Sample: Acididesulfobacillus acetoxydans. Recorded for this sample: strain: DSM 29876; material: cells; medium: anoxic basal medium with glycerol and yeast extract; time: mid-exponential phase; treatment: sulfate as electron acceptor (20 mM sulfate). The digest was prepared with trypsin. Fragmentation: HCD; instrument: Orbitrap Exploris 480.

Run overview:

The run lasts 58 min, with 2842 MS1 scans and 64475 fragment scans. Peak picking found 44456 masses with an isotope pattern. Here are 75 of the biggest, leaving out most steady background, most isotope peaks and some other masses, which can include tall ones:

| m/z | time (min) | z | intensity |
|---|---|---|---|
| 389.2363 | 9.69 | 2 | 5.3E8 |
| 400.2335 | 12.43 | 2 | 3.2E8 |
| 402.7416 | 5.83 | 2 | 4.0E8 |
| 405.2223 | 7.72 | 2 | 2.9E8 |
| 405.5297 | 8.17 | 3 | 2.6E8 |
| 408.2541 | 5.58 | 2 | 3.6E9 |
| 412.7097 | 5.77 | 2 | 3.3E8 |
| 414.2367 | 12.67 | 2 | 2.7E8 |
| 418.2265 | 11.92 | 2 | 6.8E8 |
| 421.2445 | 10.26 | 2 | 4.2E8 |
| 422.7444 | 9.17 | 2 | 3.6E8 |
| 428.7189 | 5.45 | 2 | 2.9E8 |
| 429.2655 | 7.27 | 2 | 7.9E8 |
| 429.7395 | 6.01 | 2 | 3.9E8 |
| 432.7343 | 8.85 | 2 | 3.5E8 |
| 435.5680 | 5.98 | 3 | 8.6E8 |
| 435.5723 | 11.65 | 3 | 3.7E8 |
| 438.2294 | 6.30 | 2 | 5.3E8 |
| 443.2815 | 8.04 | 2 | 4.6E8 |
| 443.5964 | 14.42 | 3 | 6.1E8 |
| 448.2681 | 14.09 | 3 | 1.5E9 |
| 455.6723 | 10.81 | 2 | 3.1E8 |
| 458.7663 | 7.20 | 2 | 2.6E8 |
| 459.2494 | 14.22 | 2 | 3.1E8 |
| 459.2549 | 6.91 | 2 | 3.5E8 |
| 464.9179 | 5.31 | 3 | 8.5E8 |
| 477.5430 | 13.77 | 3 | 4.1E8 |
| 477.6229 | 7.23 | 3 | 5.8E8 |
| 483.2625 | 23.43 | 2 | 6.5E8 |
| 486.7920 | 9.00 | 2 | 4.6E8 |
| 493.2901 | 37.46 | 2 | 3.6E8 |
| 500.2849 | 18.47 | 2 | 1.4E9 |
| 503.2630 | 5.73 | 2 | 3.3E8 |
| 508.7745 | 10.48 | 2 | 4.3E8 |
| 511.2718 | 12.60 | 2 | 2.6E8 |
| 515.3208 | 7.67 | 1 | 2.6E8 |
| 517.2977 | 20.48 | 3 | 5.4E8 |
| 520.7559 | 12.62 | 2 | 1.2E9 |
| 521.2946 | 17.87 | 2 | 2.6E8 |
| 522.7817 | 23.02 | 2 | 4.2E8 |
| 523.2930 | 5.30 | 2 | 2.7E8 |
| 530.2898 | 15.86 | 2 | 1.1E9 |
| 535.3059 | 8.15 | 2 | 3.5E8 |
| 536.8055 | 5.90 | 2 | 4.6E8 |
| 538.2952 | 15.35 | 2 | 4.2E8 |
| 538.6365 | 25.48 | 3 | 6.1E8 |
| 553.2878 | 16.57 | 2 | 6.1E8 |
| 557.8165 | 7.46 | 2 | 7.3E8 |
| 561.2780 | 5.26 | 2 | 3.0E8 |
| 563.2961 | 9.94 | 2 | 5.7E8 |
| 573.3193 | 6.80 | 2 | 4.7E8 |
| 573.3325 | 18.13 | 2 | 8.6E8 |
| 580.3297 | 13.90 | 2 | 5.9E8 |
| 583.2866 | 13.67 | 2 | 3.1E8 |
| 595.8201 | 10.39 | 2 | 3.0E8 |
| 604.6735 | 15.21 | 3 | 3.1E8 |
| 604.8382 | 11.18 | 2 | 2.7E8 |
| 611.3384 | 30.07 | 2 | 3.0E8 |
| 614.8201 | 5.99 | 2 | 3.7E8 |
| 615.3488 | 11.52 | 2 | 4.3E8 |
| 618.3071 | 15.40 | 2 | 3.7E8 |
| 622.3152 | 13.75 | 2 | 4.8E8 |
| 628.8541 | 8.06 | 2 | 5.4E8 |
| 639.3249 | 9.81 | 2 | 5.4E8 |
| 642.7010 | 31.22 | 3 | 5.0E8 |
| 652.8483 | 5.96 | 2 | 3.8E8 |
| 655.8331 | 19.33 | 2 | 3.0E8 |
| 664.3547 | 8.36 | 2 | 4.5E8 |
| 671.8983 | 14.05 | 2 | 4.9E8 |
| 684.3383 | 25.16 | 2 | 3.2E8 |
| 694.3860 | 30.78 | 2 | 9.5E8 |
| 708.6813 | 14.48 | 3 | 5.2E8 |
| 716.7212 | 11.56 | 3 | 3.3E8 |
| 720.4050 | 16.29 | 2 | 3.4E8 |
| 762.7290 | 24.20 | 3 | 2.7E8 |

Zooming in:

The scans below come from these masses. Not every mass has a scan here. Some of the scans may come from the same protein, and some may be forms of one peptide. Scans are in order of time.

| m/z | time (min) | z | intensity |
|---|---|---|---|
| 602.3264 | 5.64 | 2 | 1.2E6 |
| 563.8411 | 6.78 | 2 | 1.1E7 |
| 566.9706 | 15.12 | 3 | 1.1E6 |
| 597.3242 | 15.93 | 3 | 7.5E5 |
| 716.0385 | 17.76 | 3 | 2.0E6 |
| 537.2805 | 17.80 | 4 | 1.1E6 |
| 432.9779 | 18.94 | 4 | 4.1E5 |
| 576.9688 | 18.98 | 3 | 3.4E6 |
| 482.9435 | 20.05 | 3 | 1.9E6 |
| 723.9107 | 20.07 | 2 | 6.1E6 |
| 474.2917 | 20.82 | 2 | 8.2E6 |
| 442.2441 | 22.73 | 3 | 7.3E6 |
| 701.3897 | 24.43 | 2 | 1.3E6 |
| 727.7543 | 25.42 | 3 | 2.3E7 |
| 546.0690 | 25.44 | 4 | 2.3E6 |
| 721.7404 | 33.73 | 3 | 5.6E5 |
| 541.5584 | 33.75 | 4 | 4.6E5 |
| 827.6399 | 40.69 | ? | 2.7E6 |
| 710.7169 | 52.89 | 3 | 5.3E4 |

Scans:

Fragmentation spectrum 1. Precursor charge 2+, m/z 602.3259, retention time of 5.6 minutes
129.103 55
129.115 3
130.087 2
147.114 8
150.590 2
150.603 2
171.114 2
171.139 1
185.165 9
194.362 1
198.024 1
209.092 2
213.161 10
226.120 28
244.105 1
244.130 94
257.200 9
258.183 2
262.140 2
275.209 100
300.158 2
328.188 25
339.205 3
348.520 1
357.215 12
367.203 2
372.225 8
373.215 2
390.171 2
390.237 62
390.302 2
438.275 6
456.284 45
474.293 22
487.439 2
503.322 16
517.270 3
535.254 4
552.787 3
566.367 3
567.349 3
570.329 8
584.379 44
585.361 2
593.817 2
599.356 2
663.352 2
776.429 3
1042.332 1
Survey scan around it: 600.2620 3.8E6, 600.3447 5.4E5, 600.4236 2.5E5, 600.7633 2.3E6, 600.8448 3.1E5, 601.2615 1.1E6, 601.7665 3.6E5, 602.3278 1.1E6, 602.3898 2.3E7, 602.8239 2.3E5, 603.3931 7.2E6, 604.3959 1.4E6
Candidate: VAEQLKPSGM[Oxidation]K
Probability correct: 90%
Source protein: N-acetylmuramoyl-L-alanine amidase (DEACI_0509, A0A8S0Y1S1)
Annotation: y1+ +K at 147.114 | y5+ at 535.254 | y6+ +K at 663.352 | y7+ +L at 776.429 | y9++ +EQ at 517.270 | y10++ +A at 552.787 | b2+ +VA at 171.114 | b3+ +E at 300.158 | y1-H2O+ at 129.103 | y1-NH3+ at 130.087 | y6-CH4SO+ at 599.356 | precursor-CH4SO++ at 570.329 | precursor-NH3++ at 593.817

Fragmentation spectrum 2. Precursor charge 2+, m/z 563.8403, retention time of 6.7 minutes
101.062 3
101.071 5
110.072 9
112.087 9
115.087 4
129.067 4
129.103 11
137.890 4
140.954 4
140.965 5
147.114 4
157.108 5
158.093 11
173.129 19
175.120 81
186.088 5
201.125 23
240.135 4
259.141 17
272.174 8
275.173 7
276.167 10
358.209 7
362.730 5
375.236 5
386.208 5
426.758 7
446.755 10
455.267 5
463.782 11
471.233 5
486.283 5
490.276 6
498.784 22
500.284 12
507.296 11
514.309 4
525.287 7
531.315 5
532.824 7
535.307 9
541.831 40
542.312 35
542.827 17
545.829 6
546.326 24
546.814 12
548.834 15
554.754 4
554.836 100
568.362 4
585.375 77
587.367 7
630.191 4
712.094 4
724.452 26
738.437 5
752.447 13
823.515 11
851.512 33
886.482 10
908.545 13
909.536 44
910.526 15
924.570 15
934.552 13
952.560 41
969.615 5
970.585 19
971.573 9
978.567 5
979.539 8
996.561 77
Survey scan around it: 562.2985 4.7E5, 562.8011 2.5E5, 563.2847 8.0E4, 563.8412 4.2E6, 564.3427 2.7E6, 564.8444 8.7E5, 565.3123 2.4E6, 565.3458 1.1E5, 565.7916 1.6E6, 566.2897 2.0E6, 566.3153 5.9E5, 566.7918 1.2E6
Candidate: ISGQRPIVTR
Probability correct: 99%
Source protein: Large ribosomal subunit protein uL5 (rplE, A0A8S0VVW0)
Annotation: y1+ +R at 175.120 | y2+ +T at 276.167 | y3+ +V at 375.236 | y5+ +PI at 585.375 | y8++ +GQR at 463.782 | y9++ +S at 507.296 | b2+ +IS at 201.125 | b4+ +GQ at 386.208 | b5+ +R at 542.312 | b7+ +PI at 752.447 | b8+ +V at 851.512 | b9+ +T at 952.560 | y1-H2O+ at 157.108 | y1-NH3+ at 158.093 | y2-NH3+ at 259.141 | y3-NH3+ at 358.209 | y6-NH3+ at 724.452 | y6-NH3++ at 362.730 | y7-NH3++ at 426.758 | y8-H2O+ at 908.545 | y8-NH3+ at 909.536 | y8-NH3++ at 455.267 | y9-NH3+ at 996.561 | y9-NH3++ at 498.784 | b3-H2O+ at 240.135 | b5-NH3+ at 525.287 | b9-H2O+ at 934.552 | a2+ at 173.129 | a5+ at 514.309 | a8+ at 823.515 | a9+ at 924.570 | precursor-H2O++ at 554.836 | internal-GQ at 186.088 | Imm-Q at 101.071 | Imm-R-NH3 at 112.087

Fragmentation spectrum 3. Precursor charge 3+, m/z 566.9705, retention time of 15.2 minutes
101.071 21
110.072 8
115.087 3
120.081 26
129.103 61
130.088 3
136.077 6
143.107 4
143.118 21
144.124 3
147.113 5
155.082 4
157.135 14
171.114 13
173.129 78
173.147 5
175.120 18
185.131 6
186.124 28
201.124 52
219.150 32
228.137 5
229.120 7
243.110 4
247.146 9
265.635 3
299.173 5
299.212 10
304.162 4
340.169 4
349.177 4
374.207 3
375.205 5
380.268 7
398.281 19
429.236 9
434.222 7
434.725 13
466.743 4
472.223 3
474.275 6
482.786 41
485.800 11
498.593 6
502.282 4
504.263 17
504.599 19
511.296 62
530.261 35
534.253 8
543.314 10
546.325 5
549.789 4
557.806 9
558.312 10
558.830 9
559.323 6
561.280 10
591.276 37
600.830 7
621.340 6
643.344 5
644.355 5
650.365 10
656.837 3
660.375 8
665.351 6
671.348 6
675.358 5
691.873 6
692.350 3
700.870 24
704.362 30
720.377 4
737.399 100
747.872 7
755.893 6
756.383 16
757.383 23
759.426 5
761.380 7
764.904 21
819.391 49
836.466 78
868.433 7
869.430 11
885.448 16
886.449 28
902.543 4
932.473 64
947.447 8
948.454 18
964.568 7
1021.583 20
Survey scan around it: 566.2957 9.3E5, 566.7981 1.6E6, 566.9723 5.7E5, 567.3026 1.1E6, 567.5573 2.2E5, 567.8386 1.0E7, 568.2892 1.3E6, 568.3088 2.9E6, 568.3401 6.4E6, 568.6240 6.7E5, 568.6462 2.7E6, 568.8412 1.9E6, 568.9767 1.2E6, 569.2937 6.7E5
Candidate: AVQAEDDIQELRRR
Probability correct: 90%
Source protein: CRISPR-associated protein Cmr1 (DEACI_0434, A0A8S0Y046)
Annotation: y1+ +R at 175.120 | y7++ at 485.800 | y8++ +D at 543.314 | y9++ +D at 600.830 | y10++ +E at 665.351 | y11++ +A at 700.870 | y12++ +Q at 764.904 | b2+ +AV at 171.114 | b3+ +Q at 299.173 | y10-NH3++ at 656.837 | y12-H2O++ at 755.893 | y12-NH3++ at 756.383 | a2+ at 143.118 | Imm-Q at 101.071 | a2+ isotope at 144.124
Another precursor seems to contribute: TVIDIGGQDSK (2+), giving y1+ at 147.113 | b2+ at 201.124 | b4+ at 429.236 | y5+ at 534.253 | y6+ at 591.276 | y7+ at 704.362 | y8+ at 819.391 | y9+ at 932.473

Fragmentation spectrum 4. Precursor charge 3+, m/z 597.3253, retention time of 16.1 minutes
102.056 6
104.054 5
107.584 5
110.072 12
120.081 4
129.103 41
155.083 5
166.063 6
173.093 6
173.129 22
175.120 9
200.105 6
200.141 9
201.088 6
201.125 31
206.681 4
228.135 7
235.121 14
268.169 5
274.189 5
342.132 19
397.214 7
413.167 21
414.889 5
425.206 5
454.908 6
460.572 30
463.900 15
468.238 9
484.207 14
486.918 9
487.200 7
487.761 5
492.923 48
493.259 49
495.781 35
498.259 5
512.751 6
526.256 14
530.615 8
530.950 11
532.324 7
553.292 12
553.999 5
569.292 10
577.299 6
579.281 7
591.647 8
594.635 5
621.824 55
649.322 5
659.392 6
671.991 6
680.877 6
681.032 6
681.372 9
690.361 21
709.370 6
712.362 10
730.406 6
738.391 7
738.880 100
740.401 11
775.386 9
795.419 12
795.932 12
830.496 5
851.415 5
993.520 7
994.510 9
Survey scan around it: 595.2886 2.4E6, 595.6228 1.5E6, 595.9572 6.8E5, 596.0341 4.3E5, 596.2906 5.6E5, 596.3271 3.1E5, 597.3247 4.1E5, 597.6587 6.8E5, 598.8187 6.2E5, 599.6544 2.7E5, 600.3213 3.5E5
Candidate: SLLPHHDLPTYRGQR
Probability correct: 99%
Source protein: CRISPR-associated protein Cmr1 (DEACI_0434, A0A8S0Y046)
Annotation: y1+ +R at 175.120 | y8++ at 495.781 | y9++ +D at 553.292 | y10++ +H at 621.824 | y11++ +H at 690.361 | y12++ +P at 738.880 | y12+++ at 492.923 | y13++ +L at 795.419 | y13+++ at 530.615 | b2+ +SL at 201.125 | a2+ at 173.129 | precursor-NH3+++ at 591.647 | Imm-H at 110.072 | y12+++ isotope at 493.259 | y13+++ isotope at 530.950

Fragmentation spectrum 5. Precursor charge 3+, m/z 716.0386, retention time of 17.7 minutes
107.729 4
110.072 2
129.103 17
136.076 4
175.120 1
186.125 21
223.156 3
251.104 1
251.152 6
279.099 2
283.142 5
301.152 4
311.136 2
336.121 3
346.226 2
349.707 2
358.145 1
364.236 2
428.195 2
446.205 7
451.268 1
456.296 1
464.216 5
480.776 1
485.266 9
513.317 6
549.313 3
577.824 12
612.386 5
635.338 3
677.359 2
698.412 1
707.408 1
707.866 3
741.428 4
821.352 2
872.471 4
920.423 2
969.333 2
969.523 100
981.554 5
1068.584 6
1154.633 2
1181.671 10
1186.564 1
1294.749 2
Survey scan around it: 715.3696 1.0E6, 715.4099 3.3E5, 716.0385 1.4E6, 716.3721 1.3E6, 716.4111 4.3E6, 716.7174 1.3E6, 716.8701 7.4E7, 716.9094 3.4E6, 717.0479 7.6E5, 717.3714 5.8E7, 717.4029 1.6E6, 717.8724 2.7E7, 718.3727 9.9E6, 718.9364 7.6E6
Candidate: VILTRDEDEDYVPGGVRGR
Probability correct: 60%
Alternative assignments: something unlisted (prob. 40%)
Source protein: N-acetylmuramoyl-L-alanine amidase (DEACI_0509, A0A8S0Y1S1), if the peptide is right
Annotation: y1+ +R at 175.120 | y9++ at 480.776 | b6+ at 698.412 | b6++ at 349.707 | b10+ at 1186.564 | Imm-Y at 136.076
Another precursor seems to contribute: YDGKPMEVGPLAR (2+), giving b2+ at 279.099 | b3+ at 336.121 | y4+ at 456.296 | b4+ at 464.216 | y5+ at 513.317 | y6+ at 612.386 | y7+ at 741.428 | b7+ at 821.352 | y8+ at 872.471 | b8+ at 920.423 | y9+ at 969.523 | y11+ at 1154.633

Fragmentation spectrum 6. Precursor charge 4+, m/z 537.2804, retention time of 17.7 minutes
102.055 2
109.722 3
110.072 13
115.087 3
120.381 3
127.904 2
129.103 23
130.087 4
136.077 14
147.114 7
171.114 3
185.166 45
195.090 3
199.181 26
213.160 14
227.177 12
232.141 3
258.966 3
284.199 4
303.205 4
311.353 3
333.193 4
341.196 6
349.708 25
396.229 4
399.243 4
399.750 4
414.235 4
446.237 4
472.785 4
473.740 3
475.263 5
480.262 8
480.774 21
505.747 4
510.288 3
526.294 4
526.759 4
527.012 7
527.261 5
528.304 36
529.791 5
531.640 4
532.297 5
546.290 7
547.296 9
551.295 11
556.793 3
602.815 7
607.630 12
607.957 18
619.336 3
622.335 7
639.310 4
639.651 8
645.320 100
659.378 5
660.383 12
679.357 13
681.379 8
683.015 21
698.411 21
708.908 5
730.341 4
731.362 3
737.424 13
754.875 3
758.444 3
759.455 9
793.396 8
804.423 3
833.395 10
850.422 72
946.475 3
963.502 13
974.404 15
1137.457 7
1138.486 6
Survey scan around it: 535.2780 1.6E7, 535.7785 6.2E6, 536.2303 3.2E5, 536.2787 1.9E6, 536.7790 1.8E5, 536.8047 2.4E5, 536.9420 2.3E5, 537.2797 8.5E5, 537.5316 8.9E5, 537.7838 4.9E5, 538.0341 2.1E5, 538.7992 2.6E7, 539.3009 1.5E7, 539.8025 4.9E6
Candidate: VILTRDEDEDYVPGGVRGR
Probability correct: 99%
Source protein: N-acetylmuramoyl-L-alanine amidase (DEACI_0509, A0A8S0Y1S1)
Annotation: y2+ +GR at 232.141 | y3+++ +R at 130.087 | y8++ at 399.243 | y9++ +Y at 480.774 | y11++ +ED at 602.815 | y16+++ at 607.630 | y17+++ +L at 645.320 | y18+++ +I at 683.015 | b2+ +VI at 213.160 | b6+ at 698.411 | b6++ at 349.708 | b7++ +E at 414.235 | y7-NH3+ at 681.379 | b6-NH3++ at 341.196 | b9-H2O++ at 527.261 | a2+ at 185.166 | Imm-E at 102.055 | Imm-Y at 136.077

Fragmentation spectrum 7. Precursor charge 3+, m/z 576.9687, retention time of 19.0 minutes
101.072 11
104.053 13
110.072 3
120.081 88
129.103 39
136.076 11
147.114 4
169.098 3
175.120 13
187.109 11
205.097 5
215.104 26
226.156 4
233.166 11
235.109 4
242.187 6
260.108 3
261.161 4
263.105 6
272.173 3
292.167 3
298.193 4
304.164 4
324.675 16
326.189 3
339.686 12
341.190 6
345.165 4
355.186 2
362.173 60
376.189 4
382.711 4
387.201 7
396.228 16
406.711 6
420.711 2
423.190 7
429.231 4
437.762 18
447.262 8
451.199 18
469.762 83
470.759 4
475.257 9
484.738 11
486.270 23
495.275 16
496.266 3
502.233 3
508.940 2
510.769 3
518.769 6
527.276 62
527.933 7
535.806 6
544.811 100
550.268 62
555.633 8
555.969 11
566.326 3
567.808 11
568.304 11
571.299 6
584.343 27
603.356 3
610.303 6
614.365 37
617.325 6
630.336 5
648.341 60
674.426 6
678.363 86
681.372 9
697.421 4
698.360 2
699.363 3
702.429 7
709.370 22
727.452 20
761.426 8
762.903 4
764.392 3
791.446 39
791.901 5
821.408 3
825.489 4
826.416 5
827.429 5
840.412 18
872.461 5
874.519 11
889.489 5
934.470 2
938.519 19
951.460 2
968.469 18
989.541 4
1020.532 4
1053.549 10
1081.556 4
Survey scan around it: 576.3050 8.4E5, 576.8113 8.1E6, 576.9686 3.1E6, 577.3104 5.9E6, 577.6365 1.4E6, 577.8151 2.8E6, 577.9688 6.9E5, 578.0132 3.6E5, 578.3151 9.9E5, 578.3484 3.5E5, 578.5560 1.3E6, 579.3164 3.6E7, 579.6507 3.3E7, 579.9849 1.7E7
Candidate: FGYKNVMQIPKM[Oxidation]EK
Probability correct: 99%
Source protein: Large ribosomal subunit protein uL5 (rplE, A0A8S0VVW0)
Annotation: y1+ +K at 147.114 | y3+ +M[Oxidation]E at 423.190 | y5+ +PK at 648.341 | y5++ at 324.675 | y6+ +I at 761.426 | y7+ +Q at 889.489 | y8+ +M at 1020.532 | y8++ at 510.769 | y10++ +NV at 617.325 | y11++ +K at 681.372 | y12++ +Y at 762.903 | y12+++ at 508.940 | b2+ +FG at 205.097 | b5+ +YKN at 610.303 | b6+ +V at 709.370 | b6++ at 355.186 | b7+ +M at 840.412 | b7++ at 420.711 | b8+ +Q at 968.469 | b8++ at 484.738 | b9+ +I at 1081.556 | b13++ at 791.901 | y1-H2O+ at 129.103 | y5-CH4SO+ at 584.343 | y5-H2O+ at 630.336 | y7-CH4SO+ at 825.489 | y7-NH3+ at 872.461 | precursor-CH4SO+++ at 555.633 | precursor-NH3+++ at 571.299 | internal-PKM[Oxidation]E at 502.233 | Imm-Q at 101.072 | Imm-M at 104.053 | Imm-F at 120.081 | Imm-Y at 136.076 | precursor-CH4SO+++ isotope at 555.969
Another precursor seems to contribute: VDFLKVM[Oxidation]ER (2+), giving y1+ at 175.120 | b2+ at 215.104 | y2+ at 304.164 | b3+ at 362.173 | y3+ at 451.199 | b4+ at 475.257 | y4+ at 550.268 | b5+ at 603.356 | y5+ at 678.363 | y6+ at 791.446 | y7+ at 938.519 | y8+ at 1053.549

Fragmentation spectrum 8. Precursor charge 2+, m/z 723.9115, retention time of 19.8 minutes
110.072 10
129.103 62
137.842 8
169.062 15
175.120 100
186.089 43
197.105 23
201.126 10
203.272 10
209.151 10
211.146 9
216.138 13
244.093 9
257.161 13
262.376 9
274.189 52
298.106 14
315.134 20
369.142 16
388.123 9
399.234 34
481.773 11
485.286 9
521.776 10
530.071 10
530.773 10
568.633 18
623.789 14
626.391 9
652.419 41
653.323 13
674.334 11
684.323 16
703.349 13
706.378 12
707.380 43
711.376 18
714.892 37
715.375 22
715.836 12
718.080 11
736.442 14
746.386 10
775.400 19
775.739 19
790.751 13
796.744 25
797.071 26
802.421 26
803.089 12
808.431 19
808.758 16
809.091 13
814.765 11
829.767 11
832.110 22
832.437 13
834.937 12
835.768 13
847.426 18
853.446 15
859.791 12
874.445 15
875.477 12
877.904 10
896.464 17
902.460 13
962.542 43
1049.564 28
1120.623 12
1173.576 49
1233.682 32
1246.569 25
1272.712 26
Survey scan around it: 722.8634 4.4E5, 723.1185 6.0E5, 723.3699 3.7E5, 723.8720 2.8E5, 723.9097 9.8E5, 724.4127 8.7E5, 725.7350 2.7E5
Candidate: GRLASPEYVSIVR
Probability correct: 99%
Source protein: CRISPR-associated protein Cmr1 (DEACI_0434, A0A8S0Y046)
Annotation: y1+ +R at 175.120 | y2+ +V at 274.189 | y6+ at 736.442 | y8+ +PE at 962.542 | y8++ at 481.773 | y9+ +S at 1049.564 | y10+ +A at 1120.623 | y11+ +L at 1233.682 | b5+ at 485.286 | b7+ +PE at 711.376 | b8+ +Y at 874.445 | b10++ +VS at 530.773 | b12+ +IV at 1272.712 | y2-NH3+ at 257.161 | b2-NH3+ at 197.105 | b10-H2O++ at 521.776 | precursor-H2O++ at 714.892

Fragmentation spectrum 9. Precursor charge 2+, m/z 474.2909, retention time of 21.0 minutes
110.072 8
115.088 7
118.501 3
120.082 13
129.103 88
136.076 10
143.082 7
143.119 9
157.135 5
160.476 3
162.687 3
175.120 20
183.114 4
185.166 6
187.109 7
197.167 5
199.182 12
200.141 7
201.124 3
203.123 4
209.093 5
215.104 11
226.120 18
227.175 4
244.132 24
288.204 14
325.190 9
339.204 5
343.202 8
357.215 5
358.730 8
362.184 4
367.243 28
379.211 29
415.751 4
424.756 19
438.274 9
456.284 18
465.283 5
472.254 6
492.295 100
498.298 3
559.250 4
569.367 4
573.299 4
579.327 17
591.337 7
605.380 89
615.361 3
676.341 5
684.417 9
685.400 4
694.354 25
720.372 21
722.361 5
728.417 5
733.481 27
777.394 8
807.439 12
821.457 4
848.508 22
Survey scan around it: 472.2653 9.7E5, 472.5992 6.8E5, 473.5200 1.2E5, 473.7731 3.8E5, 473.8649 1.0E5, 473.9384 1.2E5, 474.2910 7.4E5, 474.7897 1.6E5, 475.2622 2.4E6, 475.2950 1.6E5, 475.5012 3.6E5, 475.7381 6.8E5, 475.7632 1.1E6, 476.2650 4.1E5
Candidate: SIAAFK[Acetyl]LR
Probability correct: 40%
Alternative assignments: something unlisted (prob. 60%)
Source protein: Large ribosomal subunit protein uL5 (rplE, A0A8S0VVW0), if the peptide is right
Annotation: y1+ +R at 175.120 | y2+ +L at 288.204 | y4+ +FK[Acetyl] at 605.380 | b2+ +SI at 201.124 | b4+ +AA at 343.202 | b2-H2O+ at 183.114 | b4-H2O+ at 325.190 | b5-H2O+ at 472.254 | precursor-H2O++ at 465.283 | Imm-F at 120.082 | Imm-K(ac) at 143.119

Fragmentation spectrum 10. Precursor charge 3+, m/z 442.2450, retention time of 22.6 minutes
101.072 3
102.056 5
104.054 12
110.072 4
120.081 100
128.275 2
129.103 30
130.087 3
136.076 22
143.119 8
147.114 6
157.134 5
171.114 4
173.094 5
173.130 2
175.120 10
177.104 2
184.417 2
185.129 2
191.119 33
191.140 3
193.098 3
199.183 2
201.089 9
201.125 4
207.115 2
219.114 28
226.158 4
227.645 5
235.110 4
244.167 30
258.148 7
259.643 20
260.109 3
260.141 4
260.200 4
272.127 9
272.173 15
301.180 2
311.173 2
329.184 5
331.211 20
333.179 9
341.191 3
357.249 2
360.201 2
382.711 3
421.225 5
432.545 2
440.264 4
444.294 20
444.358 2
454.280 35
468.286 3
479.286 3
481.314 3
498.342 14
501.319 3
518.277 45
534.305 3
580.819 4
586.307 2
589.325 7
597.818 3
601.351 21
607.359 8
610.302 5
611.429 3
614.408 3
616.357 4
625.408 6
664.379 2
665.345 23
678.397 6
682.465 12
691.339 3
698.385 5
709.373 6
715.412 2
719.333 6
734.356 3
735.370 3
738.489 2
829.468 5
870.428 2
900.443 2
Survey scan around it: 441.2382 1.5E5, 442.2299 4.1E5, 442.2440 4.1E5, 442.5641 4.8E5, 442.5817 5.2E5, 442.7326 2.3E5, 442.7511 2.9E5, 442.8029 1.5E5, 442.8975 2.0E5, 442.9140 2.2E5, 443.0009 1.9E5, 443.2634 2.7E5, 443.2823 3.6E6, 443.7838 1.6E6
Against scan 7, this peptide measures about 404.17 Da lighter. Shared peaks include scan 7's b5+, b6+ and y1+. Shifted by that mass, divided by the ion's charge: that scan's y5+ to 244.167 (y2+ here), y6+ to 357.249 (y3+ here), y8+ to 616.357 (y5+ here), y11++ to 479.286 (y8++ here).
Candidate: FGYKNVMQIPK
Probability correct: 99%
Source protein: Large ribosomal subunit protein uL5 (rplE, A0A8S0VVW0)
Annotation: y1+ +K at 147.114 | y2+ +P at 244.167 | y3+ +I at 357.249 | y5+ +MQ at 616.357 | y6+ +V at 715.412 | y7+ +N at 829.468 | y8++ +K at 479.286 | y10++ +GY at 589.325 | b5+ at 610.302 | b6+ +V at 709.373 | y1-H2O+ at 129.103 | y1-NH3+ at 130.087 | y2-H2O+ at 226.158 | y4-NH3+ at 468.286 | y6-NH3+ at 698.385 | y10-NH3++ at 580.819 | a2+ at 177.104 | Imm-Q at 101.072 | Imm-M at 104.054 | Imm-F at 120.081 | Imm-Y at 136.076

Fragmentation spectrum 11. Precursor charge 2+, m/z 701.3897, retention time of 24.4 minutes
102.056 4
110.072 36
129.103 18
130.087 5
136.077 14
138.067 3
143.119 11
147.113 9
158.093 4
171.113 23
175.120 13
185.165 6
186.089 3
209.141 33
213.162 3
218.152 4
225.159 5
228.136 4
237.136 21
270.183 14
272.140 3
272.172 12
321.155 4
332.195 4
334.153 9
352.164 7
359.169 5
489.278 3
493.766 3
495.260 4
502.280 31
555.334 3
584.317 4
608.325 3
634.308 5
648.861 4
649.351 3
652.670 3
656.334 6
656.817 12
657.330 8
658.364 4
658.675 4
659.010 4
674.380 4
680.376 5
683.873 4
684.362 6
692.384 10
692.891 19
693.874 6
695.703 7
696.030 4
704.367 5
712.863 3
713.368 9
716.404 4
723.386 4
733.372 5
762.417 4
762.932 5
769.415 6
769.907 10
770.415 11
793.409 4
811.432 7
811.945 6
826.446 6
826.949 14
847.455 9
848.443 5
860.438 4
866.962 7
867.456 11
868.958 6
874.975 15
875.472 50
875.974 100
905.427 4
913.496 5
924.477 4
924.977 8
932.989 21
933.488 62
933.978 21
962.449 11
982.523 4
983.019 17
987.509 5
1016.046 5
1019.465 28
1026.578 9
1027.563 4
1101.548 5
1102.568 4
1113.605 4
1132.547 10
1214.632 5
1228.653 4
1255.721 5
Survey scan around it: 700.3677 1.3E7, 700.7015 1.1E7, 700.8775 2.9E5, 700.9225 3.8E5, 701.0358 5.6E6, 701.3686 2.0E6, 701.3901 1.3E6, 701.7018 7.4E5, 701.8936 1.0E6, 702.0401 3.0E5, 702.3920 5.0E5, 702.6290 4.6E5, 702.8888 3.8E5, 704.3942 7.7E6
Candidate: AVLDRMNLLSGGR
Probability correct: 99%
Source protein: CRISPR-associated protein Cmr1 (DEACI_0434, A0A8S0Y046)
Annotation: y1+ +R at 175.120 | y5+ at 489.278 | y7+ +NL at 716.404 | y8+ +M at 847.455 | y9++ +R at 502.280 | b2+ +AV at 171.113 | b5+ +LDR at 555.334 | b8+ +MNL at 913.496 | b9+ +L at 1026.578 | b10+ +S at 1113.605 | y1-NH3+ at 158.093 | y3-NH3+ at 272.140 | y4-NH3+ at 359.169 | y9-NH3++ at 493.766 | y10-NH3+ at 1101.548 | y11-NH3+ at 1214.632 | a2+ at 143.119 | precursor-H2O++ at 692.384
Another precursor seems to contribute: VAVIGGGDVAMDAAR (2+), giving b3+ at 270.183 | y7+ at 733.372 | y11+ at 1019.465 | y12+ at 1132.547

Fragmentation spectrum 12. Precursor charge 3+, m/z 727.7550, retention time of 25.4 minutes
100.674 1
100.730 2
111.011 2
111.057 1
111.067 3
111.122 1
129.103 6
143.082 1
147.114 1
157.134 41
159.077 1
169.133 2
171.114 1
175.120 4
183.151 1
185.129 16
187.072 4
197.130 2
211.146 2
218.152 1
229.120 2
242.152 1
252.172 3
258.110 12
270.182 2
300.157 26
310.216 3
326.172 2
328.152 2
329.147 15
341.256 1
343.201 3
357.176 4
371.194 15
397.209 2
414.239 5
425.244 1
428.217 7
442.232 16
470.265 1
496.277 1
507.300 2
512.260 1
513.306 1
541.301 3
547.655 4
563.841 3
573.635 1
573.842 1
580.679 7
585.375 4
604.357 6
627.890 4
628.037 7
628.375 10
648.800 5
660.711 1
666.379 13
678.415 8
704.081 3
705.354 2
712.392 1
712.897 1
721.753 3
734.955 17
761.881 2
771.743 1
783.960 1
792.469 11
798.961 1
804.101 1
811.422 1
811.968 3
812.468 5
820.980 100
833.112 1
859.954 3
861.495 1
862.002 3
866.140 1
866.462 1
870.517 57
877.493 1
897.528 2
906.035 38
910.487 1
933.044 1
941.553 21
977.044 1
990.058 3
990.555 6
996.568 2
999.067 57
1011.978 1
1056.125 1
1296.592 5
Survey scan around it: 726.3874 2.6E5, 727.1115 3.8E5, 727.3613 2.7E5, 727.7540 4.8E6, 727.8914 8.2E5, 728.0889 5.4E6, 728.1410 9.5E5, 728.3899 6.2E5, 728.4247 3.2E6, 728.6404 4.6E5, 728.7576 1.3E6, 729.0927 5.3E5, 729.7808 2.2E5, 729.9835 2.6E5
Compared with scan 2, the neutral mass is about 1054.58 Da heavier. Shared peaks include that scan's y1+, y5+ and y9++.
Candidate: AIDAAVGDLTKISGQRPIVTR
Probability correct: 99%
Source protein: Large ribosomal subunit protein uL5 (rplE, A0A8S0VVW0)
Annotation: y1+ +R at 175.120 | y5+ at 585.375 | y9++ at 507.300 | y10++ +I at 563.841 | y11++ +K at 627.890 | y12++ +T at 678.415 | y13++ +L at 734.955 | y14++ +D at 792.469 | y15++ +G at 820.980 | y16++ +V at 870.517 | y17++ +A at 906.035 | y18++ +A at 941.553 | y18+++ at 628.037 | y19++ +D at 999.067 | y19+++ at 666.379 | b2+ +AI at 185.129 | b3+ +D at 300.157 | b4+ +A at 371.194 | b5+ +A at 442.232 | b6+ +V at 541.301 | y9-NH3+ at 996.568 | y14-NH3++ at 783.960 | y15-H2O++ at 811.968 | y15-NH3++ at 812.468 | y16-NH3++ at 862.002 | y17-NH3++ at 897.528 | y18-NH3++ at 933.044 | y19-H2O++ at 990.058 | y19-NH3++ at 990.555 | a2+ at 157.134 | a4+ at 343.201 | a5+ at 414.239 | a6+ at 513.306 | precursor-H2O+++ at 721.753 | internal-AA at 143.082 | internal-DA-CO at 159.077 | internal-AV at 171.114 | internal-PI-CO at 183.151 | internal-DA at 187.072 | internal-PI at 211.146 | internal-ID at 229.120 | internal-AAV at 242.152 | internal-DAA at 258.110 | internal-PIV at 310.216 | internal-DAAV at 357.176 | y18+++ isotope at 628.375

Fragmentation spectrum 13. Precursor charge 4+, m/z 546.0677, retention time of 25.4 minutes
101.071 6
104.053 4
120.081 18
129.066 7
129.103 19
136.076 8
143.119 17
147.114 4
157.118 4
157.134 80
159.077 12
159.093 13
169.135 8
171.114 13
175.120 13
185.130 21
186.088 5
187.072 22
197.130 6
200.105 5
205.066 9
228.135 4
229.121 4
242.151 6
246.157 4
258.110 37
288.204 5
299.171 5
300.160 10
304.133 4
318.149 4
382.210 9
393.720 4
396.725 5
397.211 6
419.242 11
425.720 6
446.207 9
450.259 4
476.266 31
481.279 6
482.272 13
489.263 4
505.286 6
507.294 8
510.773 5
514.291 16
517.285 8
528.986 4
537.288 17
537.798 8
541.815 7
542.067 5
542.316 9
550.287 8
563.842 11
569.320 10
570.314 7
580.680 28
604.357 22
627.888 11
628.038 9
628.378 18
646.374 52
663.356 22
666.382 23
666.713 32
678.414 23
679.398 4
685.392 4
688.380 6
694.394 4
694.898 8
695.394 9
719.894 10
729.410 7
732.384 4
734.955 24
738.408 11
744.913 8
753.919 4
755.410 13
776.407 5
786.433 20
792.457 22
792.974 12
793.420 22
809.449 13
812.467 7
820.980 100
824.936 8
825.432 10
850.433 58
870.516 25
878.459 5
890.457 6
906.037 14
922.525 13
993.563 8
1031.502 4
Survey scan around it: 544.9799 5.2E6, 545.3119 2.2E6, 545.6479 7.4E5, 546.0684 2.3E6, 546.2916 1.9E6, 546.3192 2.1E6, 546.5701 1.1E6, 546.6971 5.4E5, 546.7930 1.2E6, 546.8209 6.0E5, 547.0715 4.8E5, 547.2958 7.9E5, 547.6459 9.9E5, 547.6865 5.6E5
Same neutral mass as scan 12, in a different charge state and at about the same time. Shared peaks include that scan's y11++, y12++, y13++, y15++, y16++, y17++, y18+++ and y19+++.
Candidate: AIDAAVGDLTKISGQRPIVTR
Probability correct: 99%
Source protein: Large ribosomal subunit protein uL5 (rplE, A0A8S0VVW0)
Annotation: y1+ +R at 175.120 | y9++ at 507.294 | y10++ +I at 563.842 | y11++ +K at 627.888 | y12++ +T at 678.414 | y13++ +L at 734.955 | y15++ +GD at 820.980 | y16++ +V at 870.516 | y16+++ at 580.680 | y17++ +A at 906.037 | y17+++ at 604.357 | y18+++ +A at 628.038 | y19+++ +D at 666.382 | b2+ +AI at 185.130 | b3+ +D at 300.160 | y15-NH3++ at 812.467 | a2+ at 157.134 | precursor-NH3++++ at 541.815 | internal-AVG at 228.135 | internal-DAA at 258.110 | Imm-Q at 101.071 | precursor-NH3++++ isotope at 542.067 | precursor-NH3++++ 2nd isotope at 542.316 | y18+++ isotope at 628.378 | y19+++ isotope at 666.713
Another precursor seems to contribute: AGLGM[Oxidation]VAGMLR (2+), giving b2+ at 129.066 | b3+ at 242.151 | y2+ at 288.204 | b4+ at 299.171 | b5+ at 446.207 | y4+ at 476.266 | y6+ at 646.374 | y8+ at 850.433

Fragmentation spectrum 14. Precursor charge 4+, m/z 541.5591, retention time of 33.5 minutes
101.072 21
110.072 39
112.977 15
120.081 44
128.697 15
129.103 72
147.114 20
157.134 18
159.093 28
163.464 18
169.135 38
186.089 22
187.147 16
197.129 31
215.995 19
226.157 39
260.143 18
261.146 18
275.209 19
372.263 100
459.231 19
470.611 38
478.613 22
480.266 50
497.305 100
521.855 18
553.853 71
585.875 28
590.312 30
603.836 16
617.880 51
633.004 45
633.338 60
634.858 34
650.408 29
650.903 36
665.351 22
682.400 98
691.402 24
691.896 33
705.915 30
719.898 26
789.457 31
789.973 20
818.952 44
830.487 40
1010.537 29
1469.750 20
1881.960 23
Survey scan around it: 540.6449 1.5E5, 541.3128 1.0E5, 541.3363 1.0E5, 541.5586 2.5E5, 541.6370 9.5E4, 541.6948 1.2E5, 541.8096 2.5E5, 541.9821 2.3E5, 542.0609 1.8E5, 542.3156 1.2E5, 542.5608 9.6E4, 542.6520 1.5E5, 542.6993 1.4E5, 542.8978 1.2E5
Candidate: GGAITWPVITSLHPVFDPKK
Probability correct: 90%
Source protein: CRISPR-associated protein Cmr1 (DEACI_0434, A0A8S0Y046)
Annotation: y1+ +K at 147.114 | y2+ +K at 275.209 | y3+ +P at 372.263 | y7+ at 830.487 | y11++ at 634.858 | y12++ +I at 691.402 | y14++ +PV at 789.457 | b3+ +GGA at 186.089 | y1-H2O+ at 129.103 | y12-H2O++ at 682.400 | b7-H2O+ at 665.351 | internal-PVFD at 459.231 | Imm-H at 110.072 | Imm-F at 120.081 | Imm-W at 159.093

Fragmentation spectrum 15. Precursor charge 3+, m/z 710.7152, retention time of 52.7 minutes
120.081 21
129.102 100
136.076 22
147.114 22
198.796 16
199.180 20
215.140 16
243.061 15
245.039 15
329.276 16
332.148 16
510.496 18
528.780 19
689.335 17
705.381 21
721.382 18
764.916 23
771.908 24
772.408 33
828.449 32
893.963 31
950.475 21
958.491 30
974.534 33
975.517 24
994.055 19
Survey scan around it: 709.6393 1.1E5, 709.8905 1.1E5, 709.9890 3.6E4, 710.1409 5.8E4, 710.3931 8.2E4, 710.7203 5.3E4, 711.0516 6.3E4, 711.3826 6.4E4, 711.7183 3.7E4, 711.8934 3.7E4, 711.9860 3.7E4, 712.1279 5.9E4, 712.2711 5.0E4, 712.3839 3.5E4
Candidate: unidentified

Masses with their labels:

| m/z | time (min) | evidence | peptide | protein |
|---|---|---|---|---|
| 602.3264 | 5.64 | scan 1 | VAEQLKPSGM[Oxidation]K | N-acetylmuramoyl-L-alanine amidase (A0A8S0Y1S1) |
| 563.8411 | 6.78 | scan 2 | ISGQRPIVTR | rplE |
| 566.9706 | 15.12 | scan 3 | AVQAEDDIQELRRR | CRISPR-associated protein Cmr1 (A0A8S0Y046) |
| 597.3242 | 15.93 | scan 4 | SLLPHHDLPTYRGQR | CRISPR-associated protein Cmr1 (A0A8S0Y046) |
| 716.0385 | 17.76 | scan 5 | VILTRDEDEDYVPGGVRGR (uncertain) | N-acetylmuramoyl-L-alanine amidase (A0A8S0Y1S1), if the peptide is right |
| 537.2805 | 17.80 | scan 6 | VILTRDEDEDYVPGGVRGR | N-acetylmuramoyl-L-alanine amidase (A0A8S0Y1S1) |
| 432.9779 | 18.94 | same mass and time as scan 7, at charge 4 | FGYKNVMQIPKM[Oxidation]EK | rplE |
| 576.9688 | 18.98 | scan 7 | FGYKNVMQIPKM[Oxidation]EK | rplE |
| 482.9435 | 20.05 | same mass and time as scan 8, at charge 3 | GRLASPEYVSIVR | CRISPR-associated protein Cmr1 (A0A8S0Y046) |
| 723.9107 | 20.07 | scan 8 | GRLASPEYVSIVR | CRISPR-associated protein Cmr1 (A0A8S0Y046) |
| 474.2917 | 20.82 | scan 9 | SIAAFK[Acetyl]LR (only a guess) | rplE, if the peptide is right |
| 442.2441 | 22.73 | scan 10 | FGYKNVMQIPK | rplE |
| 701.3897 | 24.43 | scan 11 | AVLDRMNLLSGGR | CRISPR-associated protein Cmr1 (A0A8S0Y046) |
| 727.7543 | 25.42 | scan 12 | AIDAAVGDLTKISGQRPIVTR | rplE |
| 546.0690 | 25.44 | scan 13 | AIDAAVGDLTKISGQRPIVTR | rplE |
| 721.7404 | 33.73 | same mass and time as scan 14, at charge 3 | GGAITWPVITSLHPVFDPKK | CRISPR-associated protein Cmr1 (A0A8S0Y046) |
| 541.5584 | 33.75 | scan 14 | GGAITWPVITSLHPVFDPKK | CRISPR-associated protein Cmr1 (A0A8S0Y046) |
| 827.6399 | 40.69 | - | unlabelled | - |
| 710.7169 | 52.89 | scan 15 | unlabelled | - |

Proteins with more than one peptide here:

- Scans 1 and 6: 2 peptides of N-acetylmuramoyl-L-alanine amidase (DEACI_0509, A0A8S0Y1S1). These scans cover residues 81-110 of its 238 residues. Scan 5 may belong here too.
- Scans 2, 7, 10, 12 and 13: 4 peptides of Large ribosomal subunit protein uL5 (rplE, A0A8S0VVW0). These scans cover residues 20-33 and 49-69 of its 179 residues. Scan 9 may belong here too.
- Scans 3, 4, 8, 11 and 14: 5 peptides of CRISPR-associated protein Cmr1 (DEACI_0434, A0A8S0Y046). These scans cover residues 41-54, 86-100, 178-190 and 249-281 of its 303 residues.